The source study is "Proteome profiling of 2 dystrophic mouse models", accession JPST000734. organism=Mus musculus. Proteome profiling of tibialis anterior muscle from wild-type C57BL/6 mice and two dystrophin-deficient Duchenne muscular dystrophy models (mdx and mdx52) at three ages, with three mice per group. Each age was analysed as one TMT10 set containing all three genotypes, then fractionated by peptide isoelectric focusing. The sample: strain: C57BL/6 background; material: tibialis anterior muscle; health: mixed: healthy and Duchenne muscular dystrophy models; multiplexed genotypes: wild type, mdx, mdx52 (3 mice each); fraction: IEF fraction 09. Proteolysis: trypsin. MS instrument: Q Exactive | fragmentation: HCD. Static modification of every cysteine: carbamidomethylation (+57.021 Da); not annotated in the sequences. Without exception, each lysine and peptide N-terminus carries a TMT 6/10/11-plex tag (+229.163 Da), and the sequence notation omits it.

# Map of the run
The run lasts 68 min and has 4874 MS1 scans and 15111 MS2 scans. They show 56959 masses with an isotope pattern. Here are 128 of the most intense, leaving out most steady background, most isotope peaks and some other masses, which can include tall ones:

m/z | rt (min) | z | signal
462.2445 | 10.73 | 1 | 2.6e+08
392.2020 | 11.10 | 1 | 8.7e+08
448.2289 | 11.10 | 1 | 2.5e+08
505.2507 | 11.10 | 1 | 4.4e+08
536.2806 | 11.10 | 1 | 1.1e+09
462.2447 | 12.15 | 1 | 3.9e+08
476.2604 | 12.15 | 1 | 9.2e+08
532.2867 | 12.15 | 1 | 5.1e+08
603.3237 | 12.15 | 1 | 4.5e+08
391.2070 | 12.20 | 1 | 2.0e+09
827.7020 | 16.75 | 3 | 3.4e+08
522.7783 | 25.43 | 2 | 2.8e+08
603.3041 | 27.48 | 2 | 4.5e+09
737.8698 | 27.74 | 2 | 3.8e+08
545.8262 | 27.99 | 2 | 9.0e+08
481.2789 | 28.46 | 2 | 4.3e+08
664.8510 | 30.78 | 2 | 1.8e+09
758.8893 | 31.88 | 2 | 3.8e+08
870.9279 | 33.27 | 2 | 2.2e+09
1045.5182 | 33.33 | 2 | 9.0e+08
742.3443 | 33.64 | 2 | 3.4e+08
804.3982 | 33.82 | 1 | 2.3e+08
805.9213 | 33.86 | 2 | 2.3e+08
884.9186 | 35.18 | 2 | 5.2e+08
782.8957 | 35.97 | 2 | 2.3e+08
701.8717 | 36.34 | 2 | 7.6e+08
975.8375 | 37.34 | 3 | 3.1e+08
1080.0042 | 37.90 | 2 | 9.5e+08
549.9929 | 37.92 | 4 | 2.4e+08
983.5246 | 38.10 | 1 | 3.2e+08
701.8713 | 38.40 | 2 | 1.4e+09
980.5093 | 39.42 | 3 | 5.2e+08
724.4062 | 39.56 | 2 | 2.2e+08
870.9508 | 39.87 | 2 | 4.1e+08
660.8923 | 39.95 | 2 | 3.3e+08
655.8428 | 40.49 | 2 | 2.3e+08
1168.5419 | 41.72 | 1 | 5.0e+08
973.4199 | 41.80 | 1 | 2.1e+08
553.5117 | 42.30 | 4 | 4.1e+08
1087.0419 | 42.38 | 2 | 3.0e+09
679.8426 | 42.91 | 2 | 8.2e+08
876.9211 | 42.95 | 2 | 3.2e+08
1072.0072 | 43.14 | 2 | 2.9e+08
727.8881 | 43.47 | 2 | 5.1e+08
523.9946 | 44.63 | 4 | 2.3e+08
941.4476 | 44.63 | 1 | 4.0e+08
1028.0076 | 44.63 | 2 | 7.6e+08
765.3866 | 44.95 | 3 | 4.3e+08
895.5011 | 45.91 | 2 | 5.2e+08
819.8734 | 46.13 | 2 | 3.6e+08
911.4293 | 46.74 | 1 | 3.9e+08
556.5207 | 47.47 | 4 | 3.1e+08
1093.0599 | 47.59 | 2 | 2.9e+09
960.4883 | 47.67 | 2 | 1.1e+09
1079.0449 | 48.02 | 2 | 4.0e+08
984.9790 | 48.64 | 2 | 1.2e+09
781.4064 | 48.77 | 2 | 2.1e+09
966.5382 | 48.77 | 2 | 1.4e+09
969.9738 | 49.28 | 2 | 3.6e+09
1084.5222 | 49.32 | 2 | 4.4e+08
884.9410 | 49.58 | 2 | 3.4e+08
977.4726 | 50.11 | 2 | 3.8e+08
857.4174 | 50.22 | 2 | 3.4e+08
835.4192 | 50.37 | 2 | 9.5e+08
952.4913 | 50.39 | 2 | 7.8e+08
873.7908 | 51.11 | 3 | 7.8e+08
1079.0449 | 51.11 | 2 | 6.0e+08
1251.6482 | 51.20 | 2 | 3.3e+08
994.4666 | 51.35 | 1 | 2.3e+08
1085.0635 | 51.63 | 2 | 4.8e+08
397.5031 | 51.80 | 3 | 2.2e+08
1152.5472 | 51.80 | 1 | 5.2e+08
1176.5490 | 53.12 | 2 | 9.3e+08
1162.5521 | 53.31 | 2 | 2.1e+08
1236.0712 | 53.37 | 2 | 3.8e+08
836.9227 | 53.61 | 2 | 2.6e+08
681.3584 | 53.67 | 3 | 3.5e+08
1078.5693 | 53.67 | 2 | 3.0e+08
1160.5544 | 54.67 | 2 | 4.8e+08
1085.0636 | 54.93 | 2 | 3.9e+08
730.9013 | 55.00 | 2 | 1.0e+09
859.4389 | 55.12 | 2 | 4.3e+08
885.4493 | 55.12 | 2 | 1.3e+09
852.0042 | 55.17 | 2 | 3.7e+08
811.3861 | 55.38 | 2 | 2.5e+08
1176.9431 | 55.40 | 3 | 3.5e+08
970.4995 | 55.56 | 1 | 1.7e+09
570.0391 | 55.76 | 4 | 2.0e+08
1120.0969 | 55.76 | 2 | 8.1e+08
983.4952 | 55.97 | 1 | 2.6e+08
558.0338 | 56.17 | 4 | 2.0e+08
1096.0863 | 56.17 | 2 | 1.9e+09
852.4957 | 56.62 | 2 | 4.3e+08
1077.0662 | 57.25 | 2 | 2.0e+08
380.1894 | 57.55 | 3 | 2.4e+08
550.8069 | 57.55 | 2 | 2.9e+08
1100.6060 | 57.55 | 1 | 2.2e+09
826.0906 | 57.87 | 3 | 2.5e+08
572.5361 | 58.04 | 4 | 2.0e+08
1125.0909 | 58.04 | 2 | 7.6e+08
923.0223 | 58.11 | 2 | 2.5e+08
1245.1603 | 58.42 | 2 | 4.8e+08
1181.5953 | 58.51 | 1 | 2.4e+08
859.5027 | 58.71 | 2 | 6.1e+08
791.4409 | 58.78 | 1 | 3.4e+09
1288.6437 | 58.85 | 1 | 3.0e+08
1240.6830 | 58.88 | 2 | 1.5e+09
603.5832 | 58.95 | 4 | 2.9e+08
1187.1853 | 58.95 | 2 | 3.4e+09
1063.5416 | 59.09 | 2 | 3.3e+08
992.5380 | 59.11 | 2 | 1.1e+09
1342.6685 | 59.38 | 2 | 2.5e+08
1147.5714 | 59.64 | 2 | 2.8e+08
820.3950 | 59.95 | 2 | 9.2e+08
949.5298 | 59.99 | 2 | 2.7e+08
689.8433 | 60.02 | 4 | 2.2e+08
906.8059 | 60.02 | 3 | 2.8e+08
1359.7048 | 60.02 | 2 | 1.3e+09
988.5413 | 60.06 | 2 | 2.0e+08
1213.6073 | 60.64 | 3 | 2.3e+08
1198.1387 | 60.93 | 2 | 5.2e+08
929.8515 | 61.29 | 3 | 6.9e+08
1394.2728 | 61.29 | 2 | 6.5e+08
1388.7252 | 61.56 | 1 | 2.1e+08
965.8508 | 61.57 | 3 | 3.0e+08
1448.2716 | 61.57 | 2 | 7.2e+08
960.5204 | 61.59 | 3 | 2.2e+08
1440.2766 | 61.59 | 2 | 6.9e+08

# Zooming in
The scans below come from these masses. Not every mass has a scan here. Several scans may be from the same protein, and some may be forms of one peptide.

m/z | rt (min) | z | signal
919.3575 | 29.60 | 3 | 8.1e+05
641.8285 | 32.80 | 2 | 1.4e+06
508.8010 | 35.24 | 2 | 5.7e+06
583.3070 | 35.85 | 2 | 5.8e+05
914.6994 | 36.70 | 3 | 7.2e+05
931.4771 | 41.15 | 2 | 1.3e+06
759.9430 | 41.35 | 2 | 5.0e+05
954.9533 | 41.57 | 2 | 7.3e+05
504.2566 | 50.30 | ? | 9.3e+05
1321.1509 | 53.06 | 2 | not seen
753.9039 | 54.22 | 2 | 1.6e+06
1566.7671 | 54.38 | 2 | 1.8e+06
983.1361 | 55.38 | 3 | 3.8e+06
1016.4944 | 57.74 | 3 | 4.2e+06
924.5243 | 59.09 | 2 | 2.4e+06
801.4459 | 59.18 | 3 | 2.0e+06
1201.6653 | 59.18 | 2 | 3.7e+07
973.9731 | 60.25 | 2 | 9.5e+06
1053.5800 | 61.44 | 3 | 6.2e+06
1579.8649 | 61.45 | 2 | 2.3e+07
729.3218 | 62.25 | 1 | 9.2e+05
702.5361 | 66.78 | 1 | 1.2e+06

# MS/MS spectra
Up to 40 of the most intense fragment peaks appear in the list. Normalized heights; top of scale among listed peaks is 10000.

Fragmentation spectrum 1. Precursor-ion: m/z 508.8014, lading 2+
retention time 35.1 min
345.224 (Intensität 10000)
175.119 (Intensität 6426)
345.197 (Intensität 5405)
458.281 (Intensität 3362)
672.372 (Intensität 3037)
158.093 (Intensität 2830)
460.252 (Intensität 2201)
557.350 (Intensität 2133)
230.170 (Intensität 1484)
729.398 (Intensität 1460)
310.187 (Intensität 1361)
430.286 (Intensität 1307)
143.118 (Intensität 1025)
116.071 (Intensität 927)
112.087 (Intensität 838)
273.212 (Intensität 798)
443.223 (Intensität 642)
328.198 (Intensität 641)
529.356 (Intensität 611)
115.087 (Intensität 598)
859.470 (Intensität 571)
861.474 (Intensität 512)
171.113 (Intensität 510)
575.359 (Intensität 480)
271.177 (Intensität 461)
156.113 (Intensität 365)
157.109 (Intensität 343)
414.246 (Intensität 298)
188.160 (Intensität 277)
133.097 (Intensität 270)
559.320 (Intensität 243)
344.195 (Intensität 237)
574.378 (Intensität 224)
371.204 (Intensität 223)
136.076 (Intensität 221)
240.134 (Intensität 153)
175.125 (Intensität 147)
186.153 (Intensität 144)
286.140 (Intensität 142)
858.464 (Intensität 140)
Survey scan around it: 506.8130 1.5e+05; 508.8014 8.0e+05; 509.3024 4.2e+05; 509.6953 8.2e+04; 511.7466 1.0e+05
Putative peptide: DIVN(deam)GLR
How sure: 99%
Other candidates: none
Source protein: F-actin-capping protein subunit beta (Capzb, P47757)
Fragment annotation: 112.09 immonium R-NH3, 143.12 GL-CO internal, 157.11 y1-H2O, 158.09 y1-NH3, 171.11 GL internal, 175.12 y1, 230.17 intact tag, 271.18 y2-NH3, 286.14 N(deam)GL internal, 328.20 y3-NH3, 345.20 b1, 345.22 y3, 430.29 a2, 443.22 y4-NH3, 458.28 b2, 460.25 y4, 529.36 a3, 557.35 b3, 559.32 y5, 672.37 b4, 729.40 b5

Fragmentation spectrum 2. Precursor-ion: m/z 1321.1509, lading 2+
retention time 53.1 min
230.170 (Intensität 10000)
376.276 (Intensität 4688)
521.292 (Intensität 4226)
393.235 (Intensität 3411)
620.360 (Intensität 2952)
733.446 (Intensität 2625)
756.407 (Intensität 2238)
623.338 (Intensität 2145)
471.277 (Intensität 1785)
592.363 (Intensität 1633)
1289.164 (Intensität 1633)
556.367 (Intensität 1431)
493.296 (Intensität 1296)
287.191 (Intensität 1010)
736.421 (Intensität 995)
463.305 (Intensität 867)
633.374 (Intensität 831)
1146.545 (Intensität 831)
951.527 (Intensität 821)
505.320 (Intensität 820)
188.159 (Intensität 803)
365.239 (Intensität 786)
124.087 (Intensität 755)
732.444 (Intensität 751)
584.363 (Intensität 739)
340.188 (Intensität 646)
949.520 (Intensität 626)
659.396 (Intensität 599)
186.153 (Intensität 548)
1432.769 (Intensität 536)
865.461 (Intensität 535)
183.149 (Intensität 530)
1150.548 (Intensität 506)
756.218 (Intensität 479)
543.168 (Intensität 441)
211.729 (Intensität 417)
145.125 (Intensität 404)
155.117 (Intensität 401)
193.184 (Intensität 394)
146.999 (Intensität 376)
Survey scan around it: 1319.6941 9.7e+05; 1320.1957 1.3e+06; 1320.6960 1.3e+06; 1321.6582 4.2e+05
Putative peptide: GPSLGDTSSDELM(ox)QLELCSK
How sure: 90%
Other candidates: none
Source protein: Protein phosphatase 1 regulatory subunit 3A (Ppp1r3a, Q99MR9)
Fragment annotation: 230.17 intact tag, 287.19 b1, 376.28 y1, 463.31 y2, 471.28 b3, 556.37 a4, 584.36 b4, 623.34 y3, 736.42 y4, 756.41 b6, 865.46 y5, 1146.55 b10, 1289.16 precursor-CH4SO++

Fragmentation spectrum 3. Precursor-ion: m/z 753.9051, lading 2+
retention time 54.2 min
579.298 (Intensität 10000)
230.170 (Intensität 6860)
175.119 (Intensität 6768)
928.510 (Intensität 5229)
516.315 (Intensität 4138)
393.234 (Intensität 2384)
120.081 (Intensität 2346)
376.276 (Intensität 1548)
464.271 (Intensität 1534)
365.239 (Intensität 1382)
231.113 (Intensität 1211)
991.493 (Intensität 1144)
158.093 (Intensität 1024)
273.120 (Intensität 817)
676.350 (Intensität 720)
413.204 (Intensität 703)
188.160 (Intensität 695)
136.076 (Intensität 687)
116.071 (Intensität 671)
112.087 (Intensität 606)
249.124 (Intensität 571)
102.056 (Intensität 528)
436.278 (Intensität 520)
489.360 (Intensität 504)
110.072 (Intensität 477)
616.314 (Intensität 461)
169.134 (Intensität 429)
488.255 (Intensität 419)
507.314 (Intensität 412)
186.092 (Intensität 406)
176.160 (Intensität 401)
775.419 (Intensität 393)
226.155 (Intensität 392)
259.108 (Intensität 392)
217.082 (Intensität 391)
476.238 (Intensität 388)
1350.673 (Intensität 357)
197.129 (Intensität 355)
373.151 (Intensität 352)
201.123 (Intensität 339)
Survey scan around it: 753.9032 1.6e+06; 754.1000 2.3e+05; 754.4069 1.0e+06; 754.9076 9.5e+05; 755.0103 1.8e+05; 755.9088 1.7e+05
Putative peptide: YADPVTDLLDR
How sure: 99%
Other candidates: none
Source protein: Carboxy-terminal domain RNA polymerase II polypeptide A small phosphatase 2 (Ctdsp2, Q8BX07)
Fragment annotation: 112.09 immonium R-NH3, 136.08 immonium Y, 158.09 y1-NH3, 169.13 PV-CO internal, 175.12 y1, 197.13 PV internal, 201.12 VT internal, 217.08 TD internal, 230.17 intact tag, 273.12 y2-NH3, 365.24 a1, 393.23 b1, 413.20 DPVT internal, 436.28 a2, 464.27 b2, 516.32 y4, 579.30 b3, 676.35 b4, 775.42 b5, 928.51 y8, 991.49 b7

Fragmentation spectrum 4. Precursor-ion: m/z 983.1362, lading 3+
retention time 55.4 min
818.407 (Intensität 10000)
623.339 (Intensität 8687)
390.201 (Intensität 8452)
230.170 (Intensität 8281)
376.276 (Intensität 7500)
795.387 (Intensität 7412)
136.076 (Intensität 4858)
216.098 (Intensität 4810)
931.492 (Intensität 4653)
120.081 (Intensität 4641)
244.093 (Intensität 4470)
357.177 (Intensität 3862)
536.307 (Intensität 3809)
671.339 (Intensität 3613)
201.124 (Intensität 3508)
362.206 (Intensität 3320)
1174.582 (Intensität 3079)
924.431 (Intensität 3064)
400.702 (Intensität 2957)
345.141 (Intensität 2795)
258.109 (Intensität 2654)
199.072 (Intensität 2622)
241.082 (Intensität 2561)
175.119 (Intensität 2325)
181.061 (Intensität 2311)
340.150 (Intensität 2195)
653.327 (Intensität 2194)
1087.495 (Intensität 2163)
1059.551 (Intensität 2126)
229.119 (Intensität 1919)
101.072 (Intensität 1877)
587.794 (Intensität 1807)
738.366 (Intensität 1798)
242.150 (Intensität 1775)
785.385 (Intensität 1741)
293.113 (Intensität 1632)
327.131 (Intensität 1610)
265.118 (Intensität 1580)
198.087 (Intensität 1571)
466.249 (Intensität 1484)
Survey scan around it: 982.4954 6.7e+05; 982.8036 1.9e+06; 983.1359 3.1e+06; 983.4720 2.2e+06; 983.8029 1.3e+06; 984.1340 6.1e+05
Putative peptide: CPPSFLQDIESQEVYEGDSCK with an M+1 precursor
How sure: 99%
Other candidates: none
Source protein: Isoform 3 of Titin (Ttn, A2ASS6-3)
Fragment annotation: 101.07 immonium Q, 120.08 immonium F, 136.08 immonium Y, 198.09 SQ-H2O internal, 201.12 DI-CO internal, 216.10 SQ internal, 229.12 DI internal, 230.17 intact tag, 242.15 LQ internal, 244.09 QD internal, 258.11 QE internal, 265.12 YE-CO internal, 293.11 YE internal, 327.13 ESQ-H2O internal, 345.14 ESQ internal, 357.18 LQD internal, 362.21 a1, 376.28 y1, 390.20 b1, 536.31 y2, 623.34 y3, 653.33 b4-H2O, 671.34 b4, 738.37 y4, 795.39 y5, 818.41 b5, 924.43 y6, 931.49 b6, 1059.55 b7, 1087.50 y7, 1174.58 b8

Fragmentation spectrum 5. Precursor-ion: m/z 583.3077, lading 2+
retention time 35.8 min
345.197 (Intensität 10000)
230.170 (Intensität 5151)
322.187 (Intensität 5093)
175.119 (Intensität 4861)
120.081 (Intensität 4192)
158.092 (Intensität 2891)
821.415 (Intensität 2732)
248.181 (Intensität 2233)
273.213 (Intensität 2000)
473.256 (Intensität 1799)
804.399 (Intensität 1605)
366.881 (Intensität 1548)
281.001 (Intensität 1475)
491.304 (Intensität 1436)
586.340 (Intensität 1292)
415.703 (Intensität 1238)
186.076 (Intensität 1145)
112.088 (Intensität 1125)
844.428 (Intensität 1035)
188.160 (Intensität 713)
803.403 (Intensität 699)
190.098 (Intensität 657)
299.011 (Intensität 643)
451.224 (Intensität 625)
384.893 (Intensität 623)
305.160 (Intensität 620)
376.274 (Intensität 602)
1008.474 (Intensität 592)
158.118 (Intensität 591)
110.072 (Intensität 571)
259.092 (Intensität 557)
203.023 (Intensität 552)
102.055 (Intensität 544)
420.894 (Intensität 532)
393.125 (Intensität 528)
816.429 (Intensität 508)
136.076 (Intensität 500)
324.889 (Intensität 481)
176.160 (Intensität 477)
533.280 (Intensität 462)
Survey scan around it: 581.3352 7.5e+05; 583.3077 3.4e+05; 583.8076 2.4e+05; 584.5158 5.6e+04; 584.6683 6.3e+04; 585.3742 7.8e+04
Putative peptide: DQLEEFR
How sure: 99%
Other candidates: none
Source protein: Myosin light chain 6B (Myl6b, Q8CI43)
Fragment annotation: 102.06 immonium E, 112.09 immonium R-NH3, 120.08 immonium F, 158.09 y1-NH3, 175.12 y1, 230.17 intact tag, 259.09 EE internal, 305.16 y2-NH3, 322.19 y2, 345.20 b1, 473.26 b2, 586.34 b3, 803.40 y6-H2O, 816.43 a5, 821.42 y6, 844.43 b5

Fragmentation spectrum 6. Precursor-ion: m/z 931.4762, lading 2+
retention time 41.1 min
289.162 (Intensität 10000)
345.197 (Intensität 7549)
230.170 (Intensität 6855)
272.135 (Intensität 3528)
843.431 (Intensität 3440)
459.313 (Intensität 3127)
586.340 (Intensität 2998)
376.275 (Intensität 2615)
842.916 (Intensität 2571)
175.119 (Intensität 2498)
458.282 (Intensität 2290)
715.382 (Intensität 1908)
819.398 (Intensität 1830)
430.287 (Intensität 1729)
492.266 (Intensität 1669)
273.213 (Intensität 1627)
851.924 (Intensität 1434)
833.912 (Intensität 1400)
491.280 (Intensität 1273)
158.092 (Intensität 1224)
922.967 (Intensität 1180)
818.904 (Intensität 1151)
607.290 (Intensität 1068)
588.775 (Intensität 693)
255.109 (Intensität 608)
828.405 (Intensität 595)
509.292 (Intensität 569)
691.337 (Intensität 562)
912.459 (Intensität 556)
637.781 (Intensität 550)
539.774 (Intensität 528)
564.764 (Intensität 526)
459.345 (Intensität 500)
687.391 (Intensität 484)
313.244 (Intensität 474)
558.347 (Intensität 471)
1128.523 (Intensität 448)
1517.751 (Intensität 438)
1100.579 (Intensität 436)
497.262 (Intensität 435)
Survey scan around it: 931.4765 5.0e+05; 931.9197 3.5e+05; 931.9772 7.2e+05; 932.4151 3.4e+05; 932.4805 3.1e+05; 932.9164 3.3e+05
Putative peptide: DLQEQSLGASLSDNR
How sure: 99%
Other candidates: none
Source protein: Coiled-coil domain-containing protein 141 (Ccdc141, E9Q8Q6)
Fragment annotation: 158.09 y1-NH3, 175.12 y1, 230.17 intact tag, 272.14 y2-NH3, 289.16 y2, 345.20 b1, 430.29 a2, 458.28 b2, 558.35 a3, 586.34 b3, 687.39 a4, 691.34 y6, 715.38 b4, 819.40 y8, 912.46 b6-H2O, 922.97 precursor-NH3++, 1100.58 b8, 1517.75 y14

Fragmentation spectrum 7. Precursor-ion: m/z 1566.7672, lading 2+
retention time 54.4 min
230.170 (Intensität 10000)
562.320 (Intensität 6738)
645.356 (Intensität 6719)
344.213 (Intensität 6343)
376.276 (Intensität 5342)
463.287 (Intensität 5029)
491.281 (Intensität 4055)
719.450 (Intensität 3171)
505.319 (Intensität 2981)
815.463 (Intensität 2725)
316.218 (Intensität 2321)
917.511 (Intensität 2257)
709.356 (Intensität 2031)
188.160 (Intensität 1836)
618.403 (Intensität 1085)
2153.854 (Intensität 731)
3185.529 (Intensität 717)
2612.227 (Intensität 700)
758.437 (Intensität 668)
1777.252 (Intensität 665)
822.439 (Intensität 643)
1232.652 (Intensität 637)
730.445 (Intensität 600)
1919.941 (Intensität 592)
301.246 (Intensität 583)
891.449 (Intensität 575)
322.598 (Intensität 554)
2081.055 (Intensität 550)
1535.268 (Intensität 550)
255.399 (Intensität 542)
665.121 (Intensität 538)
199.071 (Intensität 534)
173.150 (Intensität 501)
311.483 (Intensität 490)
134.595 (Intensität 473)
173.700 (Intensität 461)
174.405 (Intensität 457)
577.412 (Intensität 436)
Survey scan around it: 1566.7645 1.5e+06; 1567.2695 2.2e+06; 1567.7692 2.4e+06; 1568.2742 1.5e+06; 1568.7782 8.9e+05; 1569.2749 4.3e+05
Putative peptide: NFAM(ox)IGLGCGEGGEVVVTDM(ox)DTIEK
How sure: 90%
Other candidates: none
Source protein: Ubiquitin-like modifier-activating enzyme 1 (Uba1, Q02053)
Fragment annotation: 230.17 intact tag, 316.22 a1, 344.21 b1, 376.28 y1, 463.29 a2, 491.28 b2, 505.32 y2, 562.32 b3, 618.40 y3, 645.36 b4-CH4SO, 709.36 b4, 719.45 y4, 758.44 b5-CH4SO, 815.46 b6-CH4SO, 822.44 b5, 917.51 y6-CH4SO, 1232.65 y9-CH4SO

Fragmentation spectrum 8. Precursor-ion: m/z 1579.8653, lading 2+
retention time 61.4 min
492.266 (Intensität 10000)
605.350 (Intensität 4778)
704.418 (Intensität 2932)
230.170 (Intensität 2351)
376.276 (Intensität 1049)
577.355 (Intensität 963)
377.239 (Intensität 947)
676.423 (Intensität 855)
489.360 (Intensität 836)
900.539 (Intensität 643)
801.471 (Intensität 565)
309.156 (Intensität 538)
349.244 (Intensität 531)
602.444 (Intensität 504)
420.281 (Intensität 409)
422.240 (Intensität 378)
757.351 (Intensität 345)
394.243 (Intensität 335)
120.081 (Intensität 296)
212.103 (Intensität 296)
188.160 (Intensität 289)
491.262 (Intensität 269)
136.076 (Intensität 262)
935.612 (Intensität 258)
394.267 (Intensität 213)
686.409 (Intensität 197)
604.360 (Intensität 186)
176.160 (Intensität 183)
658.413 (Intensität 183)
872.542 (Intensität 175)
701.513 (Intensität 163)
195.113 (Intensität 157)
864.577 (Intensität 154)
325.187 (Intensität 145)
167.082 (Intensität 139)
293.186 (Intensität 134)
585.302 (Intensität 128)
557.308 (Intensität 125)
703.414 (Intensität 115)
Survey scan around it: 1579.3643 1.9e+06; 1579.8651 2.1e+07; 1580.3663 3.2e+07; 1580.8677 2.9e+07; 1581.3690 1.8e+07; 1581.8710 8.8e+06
Putative peptide: FDLVPVPPNLYGDFFTGDAYVILK
How sure: 99%
Other candidates: none
Source protein: Gelsolin (Gsn, P13020)
Fragment annotation: 120.08 immonium F, 136.08 immonium Y, 195.11 PP internal, 212.10 PN internal, 230.17 intact tag, 309.16 PPN internal, 325.19 PNL internal, 349.24 a1, 376.28 y1, 377.24 b1, 422.24 PPNL internal, 489.36 y2, 492.27 b2, 577.36 a3, 585.30 PPNLY internal, 602.44 y3, 605.35 b3, 676.42 a4, 686.41 b4-H2O, 701.51 y4, 704.42 b4, 801.47 b5, 864.58 y5, 872.54 a6, 900.54 b6, 935.61 y6

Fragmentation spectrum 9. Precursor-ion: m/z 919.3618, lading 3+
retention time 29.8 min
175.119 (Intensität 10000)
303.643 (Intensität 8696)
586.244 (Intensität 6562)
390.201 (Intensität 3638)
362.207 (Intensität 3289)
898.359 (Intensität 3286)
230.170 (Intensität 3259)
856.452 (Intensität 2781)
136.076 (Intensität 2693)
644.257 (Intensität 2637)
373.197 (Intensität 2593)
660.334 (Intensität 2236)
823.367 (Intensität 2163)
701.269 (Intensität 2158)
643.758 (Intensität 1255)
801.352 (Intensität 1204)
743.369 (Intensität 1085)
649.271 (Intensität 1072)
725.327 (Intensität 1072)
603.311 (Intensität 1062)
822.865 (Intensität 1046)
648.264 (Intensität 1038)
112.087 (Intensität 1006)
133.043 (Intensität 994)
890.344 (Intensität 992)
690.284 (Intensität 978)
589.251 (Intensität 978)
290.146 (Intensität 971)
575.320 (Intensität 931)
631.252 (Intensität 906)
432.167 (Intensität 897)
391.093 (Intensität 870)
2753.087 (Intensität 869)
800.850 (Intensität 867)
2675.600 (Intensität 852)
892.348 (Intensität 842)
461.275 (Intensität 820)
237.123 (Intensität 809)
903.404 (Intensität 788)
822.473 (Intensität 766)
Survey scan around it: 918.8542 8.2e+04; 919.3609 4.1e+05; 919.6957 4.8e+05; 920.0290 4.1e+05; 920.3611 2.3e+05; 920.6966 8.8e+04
Putative peptide: CVNGM(ox)CICDDDYTGEDCRDR
How sure: 90%
Other candidates: none
Source protein: Tenascin (Tnc, Q80YX1)
Fragment annotation: 112.09 immonium R-NH3, 133.04 immonium C(cam), 136.08 immonium Y, 175.12 y1, 230.17 intact tag, 290.15 y2, 303.64 y4++, 362.21 a1, 390.20 b1, 391.09 CDD internal, 432.17 DCR internal, 461.28 a2, 575.32 a3, 586.24 y9++, 589.25 y4-NH3, 603.31 b3, 643.76 y10++, 660.33 b4, 701.27 y11++, 743.37 b5-CH4SO, 890.34 y7-NH3, 903.40 b6-CH4SO

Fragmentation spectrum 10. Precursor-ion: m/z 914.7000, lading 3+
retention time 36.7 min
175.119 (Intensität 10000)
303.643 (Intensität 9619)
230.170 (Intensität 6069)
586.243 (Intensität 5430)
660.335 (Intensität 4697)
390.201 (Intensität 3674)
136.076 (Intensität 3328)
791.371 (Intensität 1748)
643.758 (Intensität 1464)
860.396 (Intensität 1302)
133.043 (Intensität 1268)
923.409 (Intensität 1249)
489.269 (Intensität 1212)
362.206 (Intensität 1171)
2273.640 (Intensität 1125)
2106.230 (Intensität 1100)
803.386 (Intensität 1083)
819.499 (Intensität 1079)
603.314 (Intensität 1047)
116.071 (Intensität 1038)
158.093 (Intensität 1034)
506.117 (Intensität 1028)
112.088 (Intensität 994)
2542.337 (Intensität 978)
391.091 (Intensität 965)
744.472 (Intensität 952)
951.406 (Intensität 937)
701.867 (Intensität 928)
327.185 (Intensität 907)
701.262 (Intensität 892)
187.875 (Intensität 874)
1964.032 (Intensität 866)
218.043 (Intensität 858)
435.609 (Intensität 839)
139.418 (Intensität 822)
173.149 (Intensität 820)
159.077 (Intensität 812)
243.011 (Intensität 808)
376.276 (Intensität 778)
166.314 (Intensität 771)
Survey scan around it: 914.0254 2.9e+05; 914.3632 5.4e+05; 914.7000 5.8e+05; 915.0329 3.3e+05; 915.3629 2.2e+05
Putative peptide: CVNGMCICDDDYTGEDCRDR with an M+2 precursor
How sure: 99%
Other candidates: none
Source protein: Tenascin (Tnc, Q80YX1)
Fragment annotation: 112.09 immonium R-NH3, 133.04 immonium C(cam), 136.08 immonium Y, 158.09 y1-NH3, 159.08 TG internal, 175.12 y1, 230.17 intact tag, 303.64 y4++, 362.21 a1, 390.20 b1, 391.09 CDD internal, 489.27 b2, 506.12 CDDD internal, 586.24 y9++, 603.31 b3, 643.76 y10++, 660.34 b4, 791.37 b5, 923.41 a6, 951.41 b6

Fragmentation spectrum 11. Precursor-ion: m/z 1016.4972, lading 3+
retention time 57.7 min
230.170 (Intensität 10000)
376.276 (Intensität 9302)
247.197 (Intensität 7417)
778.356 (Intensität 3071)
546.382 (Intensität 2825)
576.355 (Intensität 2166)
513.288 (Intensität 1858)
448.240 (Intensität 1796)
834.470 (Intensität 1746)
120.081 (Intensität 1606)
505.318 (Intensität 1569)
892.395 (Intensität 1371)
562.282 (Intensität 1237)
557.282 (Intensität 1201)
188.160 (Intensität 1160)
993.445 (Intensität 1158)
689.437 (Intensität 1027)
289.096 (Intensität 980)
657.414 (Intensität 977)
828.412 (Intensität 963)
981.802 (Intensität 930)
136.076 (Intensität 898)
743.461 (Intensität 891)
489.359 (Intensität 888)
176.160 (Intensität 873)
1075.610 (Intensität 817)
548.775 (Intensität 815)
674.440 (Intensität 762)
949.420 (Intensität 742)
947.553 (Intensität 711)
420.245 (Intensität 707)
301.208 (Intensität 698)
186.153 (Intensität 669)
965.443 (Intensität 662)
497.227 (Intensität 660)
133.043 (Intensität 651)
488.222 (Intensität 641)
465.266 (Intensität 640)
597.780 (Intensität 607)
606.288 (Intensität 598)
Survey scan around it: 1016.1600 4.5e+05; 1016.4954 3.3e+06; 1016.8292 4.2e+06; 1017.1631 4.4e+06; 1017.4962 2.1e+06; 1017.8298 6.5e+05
Putative peptide: APDPW(diox)FSTYDSTCQIAQEIAEK
How sure: 40%
Other candidates: none
Source protein: Syntaxin-8 (Stx8, O88983), if the peptide is right
Fragment annotation: 120.08 immonium F, 133.04 immonium C(cam), 136.08 immonium Y, 230.17 intact tag, 301.21 b1, 376.28 y1, 505.32 y2, 513.29 b3, 576.36 y3, 689.44 y4, 828.41 b5

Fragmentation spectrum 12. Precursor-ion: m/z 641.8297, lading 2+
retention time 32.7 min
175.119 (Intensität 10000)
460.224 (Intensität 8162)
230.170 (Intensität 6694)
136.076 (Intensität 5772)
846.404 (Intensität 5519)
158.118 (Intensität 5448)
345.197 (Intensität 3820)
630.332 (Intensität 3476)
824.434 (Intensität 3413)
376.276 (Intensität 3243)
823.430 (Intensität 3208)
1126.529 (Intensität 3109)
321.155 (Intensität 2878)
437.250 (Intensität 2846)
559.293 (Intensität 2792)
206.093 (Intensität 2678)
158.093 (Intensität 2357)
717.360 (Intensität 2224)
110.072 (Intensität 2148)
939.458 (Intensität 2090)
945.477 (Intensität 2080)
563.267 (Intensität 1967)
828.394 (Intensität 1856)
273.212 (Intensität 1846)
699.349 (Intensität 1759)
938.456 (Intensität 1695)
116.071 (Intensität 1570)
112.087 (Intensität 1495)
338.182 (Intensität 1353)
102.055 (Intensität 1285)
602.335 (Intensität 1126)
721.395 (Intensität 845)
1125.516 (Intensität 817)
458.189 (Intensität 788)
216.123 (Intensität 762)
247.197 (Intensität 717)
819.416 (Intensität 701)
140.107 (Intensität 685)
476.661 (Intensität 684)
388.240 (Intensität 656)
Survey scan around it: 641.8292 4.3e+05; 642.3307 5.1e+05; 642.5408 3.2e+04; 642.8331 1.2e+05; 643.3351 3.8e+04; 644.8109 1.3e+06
Putative peptide: DDVASEVYR
How sure: 99%
Other candidates: none
Source protein: GPI-anchor transamidase component PIGS (Pigs, Q6PD26)
Fragment annotation: 102.06 immonium E, 112.09 immonium R-NH3, 136.08 immonium Y, 158.09 y1-NH3, 175.12 y1, 230.17 intact tag, 321.16 y2-NH3, 338.18 y2, 345.20 b1, 437.25 y3, 460.22 b2, 559.29 b3, 602.34 a4, 630.33 b4, 699.35 b5-H2O, 717.36 b5, 823.43 y7, 824.43 y7 13C, 828.39 b6-H2O, 846.40 b6, 938.46 y8, 945.48 b7

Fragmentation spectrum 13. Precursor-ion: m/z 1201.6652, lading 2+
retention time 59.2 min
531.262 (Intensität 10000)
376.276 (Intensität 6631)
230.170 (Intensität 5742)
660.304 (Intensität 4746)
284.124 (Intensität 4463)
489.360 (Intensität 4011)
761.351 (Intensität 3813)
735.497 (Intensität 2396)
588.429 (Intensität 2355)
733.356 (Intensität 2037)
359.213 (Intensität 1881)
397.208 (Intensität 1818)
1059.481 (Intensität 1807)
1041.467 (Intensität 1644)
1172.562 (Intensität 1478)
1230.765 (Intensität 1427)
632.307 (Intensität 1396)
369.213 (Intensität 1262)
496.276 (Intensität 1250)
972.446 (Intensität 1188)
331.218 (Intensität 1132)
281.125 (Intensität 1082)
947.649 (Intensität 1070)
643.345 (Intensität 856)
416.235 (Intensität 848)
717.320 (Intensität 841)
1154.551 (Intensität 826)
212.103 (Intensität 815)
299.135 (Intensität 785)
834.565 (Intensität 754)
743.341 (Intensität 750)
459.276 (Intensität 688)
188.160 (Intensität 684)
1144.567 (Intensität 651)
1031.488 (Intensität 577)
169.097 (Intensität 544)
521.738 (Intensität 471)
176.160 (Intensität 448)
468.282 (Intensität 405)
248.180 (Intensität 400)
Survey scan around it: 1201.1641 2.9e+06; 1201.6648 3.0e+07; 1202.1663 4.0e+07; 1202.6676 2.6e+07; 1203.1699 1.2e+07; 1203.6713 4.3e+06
Putative peptide: EGDETPNSIPADIVFVIK
How sure: 99%
Other candidates: none
Source protein: DnaJ homolog subfamily B member 4 (Dnajb4, Q9D832)
Fragment annotation: 169.10 PA internal, 212.10 PN internal, 230.17 intact tag, 281.13 PNS-H2O internal, 284.12 PAD internal, 299.14 PNS internal, 331.22 a1, 359.21 b1, 369.21 SIPA internal, 376.28 y1, 397.21 IPAD internal, 416.24 b2, 489.36 y2, 496.28 PADIV internal, 531.26 b3, 588.43 y3, 632.31 a4, 643.35 PADIVF internal, 660.30 b4, 733.36 a5, 735.50 y4, 743.34 b5-H2O, 761.35 b5, 834.57 y5, 947.65 y6, 972.45 b7, 1031.49 a8, 1041.47 b8-H2O, 1059.48 b8, 1144.57 a9, 1154.55 b9-H2O, 1172.56 b9, 1230.77 y9

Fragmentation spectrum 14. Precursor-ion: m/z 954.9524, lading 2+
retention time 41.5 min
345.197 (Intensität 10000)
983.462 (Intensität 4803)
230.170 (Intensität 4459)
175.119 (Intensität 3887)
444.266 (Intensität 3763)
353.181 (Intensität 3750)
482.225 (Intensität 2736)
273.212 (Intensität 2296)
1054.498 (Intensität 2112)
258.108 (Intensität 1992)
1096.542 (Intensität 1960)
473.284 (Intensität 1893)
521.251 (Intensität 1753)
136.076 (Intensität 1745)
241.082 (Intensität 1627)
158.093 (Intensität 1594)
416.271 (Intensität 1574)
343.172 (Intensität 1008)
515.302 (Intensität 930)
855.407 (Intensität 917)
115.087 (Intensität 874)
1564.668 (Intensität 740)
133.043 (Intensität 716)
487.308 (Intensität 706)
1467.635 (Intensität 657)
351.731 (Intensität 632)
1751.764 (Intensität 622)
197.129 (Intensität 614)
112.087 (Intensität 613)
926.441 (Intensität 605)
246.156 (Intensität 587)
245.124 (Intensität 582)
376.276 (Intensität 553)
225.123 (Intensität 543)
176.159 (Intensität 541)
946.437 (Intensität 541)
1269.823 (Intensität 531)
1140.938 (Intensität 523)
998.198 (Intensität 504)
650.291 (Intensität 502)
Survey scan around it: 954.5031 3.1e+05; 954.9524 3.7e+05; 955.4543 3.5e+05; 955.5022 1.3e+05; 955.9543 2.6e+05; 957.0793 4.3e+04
Putative peptide: DVAQD(-h2o)DAGLYECVSR
How sure: 50%
Other candidates: DVAQDD(-h2o)AGLYECVSR, probability 40%
Same sequence; the site is what is uncertain.
Source protein: Obscurin (Obscn, A2AAJ9)
Fragment annotation for the first candidate: 112.09 immonium R-NH3, 133.04 immonium C(cam), 136.08 immonium Y, 158.09 y1-NH3, 175.12 y1, 230.17 intact tag, 245.12 y2-NH3, 345.20 b1, 416.27 a2, 444.27 b2, 487.31 a3, 515.30 b3, 521.25 y4, 650.29 y5, 855.41 b6, 926.44 b7, 946.44 precursor-NH3++, 983.46 b8, 1054.50 y9, 1096.54 b9

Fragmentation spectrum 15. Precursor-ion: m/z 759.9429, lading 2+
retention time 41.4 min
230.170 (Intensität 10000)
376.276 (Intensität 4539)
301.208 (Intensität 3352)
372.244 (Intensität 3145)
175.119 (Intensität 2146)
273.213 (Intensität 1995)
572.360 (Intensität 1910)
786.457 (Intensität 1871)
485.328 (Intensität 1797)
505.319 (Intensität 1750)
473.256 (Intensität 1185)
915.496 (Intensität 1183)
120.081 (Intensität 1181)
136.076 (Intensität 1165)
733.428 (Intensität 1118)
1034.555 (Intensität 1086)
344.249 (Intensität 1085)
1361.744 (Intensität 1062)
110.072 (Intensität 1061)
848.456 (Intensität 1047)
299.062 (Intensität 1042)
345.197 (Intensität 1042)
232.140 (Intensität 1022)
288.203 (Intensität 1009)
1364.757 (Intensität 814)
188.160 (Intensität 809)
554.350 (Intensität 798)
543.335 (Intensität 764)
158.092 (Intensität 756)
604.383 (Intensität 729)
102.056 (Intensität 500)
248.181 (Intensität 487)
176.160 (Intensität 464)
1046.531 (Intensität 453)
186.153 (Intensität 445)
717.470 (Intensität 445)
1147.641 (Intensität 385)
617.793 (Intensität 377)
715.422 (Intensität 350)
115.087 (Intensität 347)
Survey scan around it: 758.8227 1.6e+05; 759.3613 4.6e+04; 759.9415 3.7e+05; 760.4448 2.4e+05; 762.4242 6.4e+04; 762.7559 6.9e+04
Putative peptide: AALSVDEVEK
How sure: 99%
Other candidates: none
Source protein: Eukaryotic translation initiation factor 4 gamma 1 (Eif4g1, Q6NZJ6)
Fragment annotation: 102.06 immonium E, 230.17 intact tag, 273.21 a1, 301.21 b1, 344.25 a2, 372.24 b2, 376.28 y1, 485.33 b3, 505.32 y2, 554.35 b4-H2O, 572.36 b4, 604.38 y3, 715.42 y4-H2O, 733.43 y4, 786.46 b6, 848.46 y5, 915.50 b7, 1034.56 y7, 1147.64 y8

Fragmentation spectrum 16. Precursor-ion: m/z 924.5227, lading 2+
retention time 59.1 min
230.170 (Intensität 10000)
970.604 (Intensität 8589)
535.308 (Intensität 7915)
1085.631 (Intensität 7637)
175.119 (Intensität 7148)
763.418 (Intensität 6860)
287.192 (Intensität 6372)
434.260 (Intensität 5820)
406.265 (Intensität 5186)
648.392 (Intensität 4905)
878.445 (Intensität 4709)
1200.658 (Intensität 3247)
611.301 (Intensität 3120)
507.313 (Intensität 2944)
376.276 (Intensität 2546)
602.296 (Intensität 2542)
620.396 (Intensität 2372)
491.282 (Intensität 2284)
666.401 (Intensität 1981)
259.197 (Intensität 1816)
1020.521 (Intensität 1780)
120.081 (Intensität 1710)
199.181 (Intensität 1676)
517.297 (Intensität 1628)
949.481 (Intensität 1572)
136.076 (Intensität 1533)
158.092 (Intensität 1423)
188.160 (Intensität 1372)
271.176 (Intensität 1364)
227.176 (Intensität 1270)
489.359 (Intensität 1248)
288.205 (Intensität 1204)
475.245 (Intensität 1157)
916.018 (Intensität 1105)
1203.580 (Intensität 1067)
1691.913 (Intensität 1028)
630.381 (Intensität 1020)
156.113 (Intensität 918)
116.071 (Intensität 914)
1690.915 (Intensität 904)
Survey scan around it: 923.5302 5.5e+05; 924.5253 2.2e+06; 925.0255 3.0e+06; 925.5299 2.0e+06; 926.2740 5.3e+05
Putative peptide: GFTLN(deam)DAANSLLIIR
How sure: 99%
Other candidates: none
Source protein: Leucine-rich PPR motif-containing protein, mitochondrial (Lrpprc, Q6PB66)
Fragment annotation: 120.08 immonium F, 158.09 y1-NH3, 175.12 y1, 199.18 LL-CO internal, 227.18 LL internal, 230.17 intact tag, 259.20 a1, 271.18 y2-NH3, 287.19 b1, 288.21 y2, 406.27 a2, 434.26 b2, 507.31 a3, 517.30 b3-H2O, 535.31 b3, 620.40 a4, 630.38 b4-H2O, 648.39 b4, 763.42 b5, 878.45 b6, 916.02 precursor-NH3++, 949.48 b7, 970.60 y9, 1020.52 b8, 1085.63 y10, 1200.66 y11, 1203.58 b10-H2O

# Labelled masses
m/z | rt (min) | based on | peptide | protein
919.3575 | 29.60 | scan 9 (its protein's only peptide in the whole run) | CVNGM(ox)CICDDDYTGEDCRDR | Tnc (rests on one peptide)
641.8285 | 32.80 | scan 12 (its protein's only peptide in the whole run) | DDVASEVYR | Pigs (rests on one peptide)
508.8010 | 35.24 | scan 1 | DIVN(deam)GLR | Capzb
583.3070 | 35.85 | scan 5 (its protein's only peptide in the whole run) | DQLEEFR | Myl6b (rests on one peptide)
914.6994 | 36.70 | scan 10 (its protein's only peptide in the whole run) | CVNGMCICDDDYTGEDCRDR with an M+2 precursor | Tnc (rests on one peptide)
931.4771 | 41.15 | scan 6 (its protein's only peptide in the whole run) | DLQEQSLGASLSDNR | Ccdc141 (rests on one peptide)
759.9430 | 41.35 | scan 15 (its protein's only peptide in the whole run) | AALSVDEVEK | Eif4g1 (rests on one peptide)
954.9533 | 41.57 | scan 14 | DVAQD(-h2o)DAGLYECVSR (site uncertain) | Obscn
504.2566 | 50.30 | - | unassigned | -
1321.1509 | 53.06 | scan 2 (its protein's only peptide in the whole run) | GPSLGDTSSDELM(ox)QLELCSK | Ppp1r3a (rests on one peptide)
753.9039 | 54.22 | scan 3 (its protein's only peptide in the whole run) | YADPVTDLLDR | Ctdsp2 (rests on one peptide)
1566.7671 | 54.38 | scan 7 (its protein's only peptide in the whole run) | NFAM(ox)IGLGCGEGGEVVVTDM(ox)DTIEK | Uba1 (rests on one peptide)
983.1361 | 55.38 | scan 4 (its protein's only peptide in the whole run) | CPPSFLQDIESQEVYEGDSCK with an M+1 precursor | Ttn (rests on one peptide)
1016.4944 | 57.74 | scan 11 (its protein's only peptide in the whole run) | APDPW(diox)FSTYDSTCQIAQEIAEK (only a guess) | Stx8, if the peptide is right (rests on one peptide)
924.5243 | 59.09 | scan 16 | GFTLN(deam)DAANSLLIIR | Lrpprc
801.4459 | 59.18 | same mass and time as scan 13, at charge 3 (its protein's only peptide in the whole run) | EGDETPNSIPADIVFVIK | Dnajb4 (rests on one peptide)
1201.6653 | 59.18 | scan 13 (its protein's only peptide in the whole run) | EGDETPNSIPADIVFVIK | Dnajb4 (rests on one peptide)
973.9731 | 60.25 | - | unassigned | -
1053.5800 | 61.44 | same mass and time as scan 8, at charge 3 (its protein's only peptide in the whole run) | FDLVPVPPNLYGDFFTGDAYVILK | Gsn (rests on one peptide)
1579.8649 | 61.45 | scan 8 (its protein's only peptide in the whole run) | FDLVPVPPNLYGDFFTGDAYVILK | Gsn (rests on one peptide)
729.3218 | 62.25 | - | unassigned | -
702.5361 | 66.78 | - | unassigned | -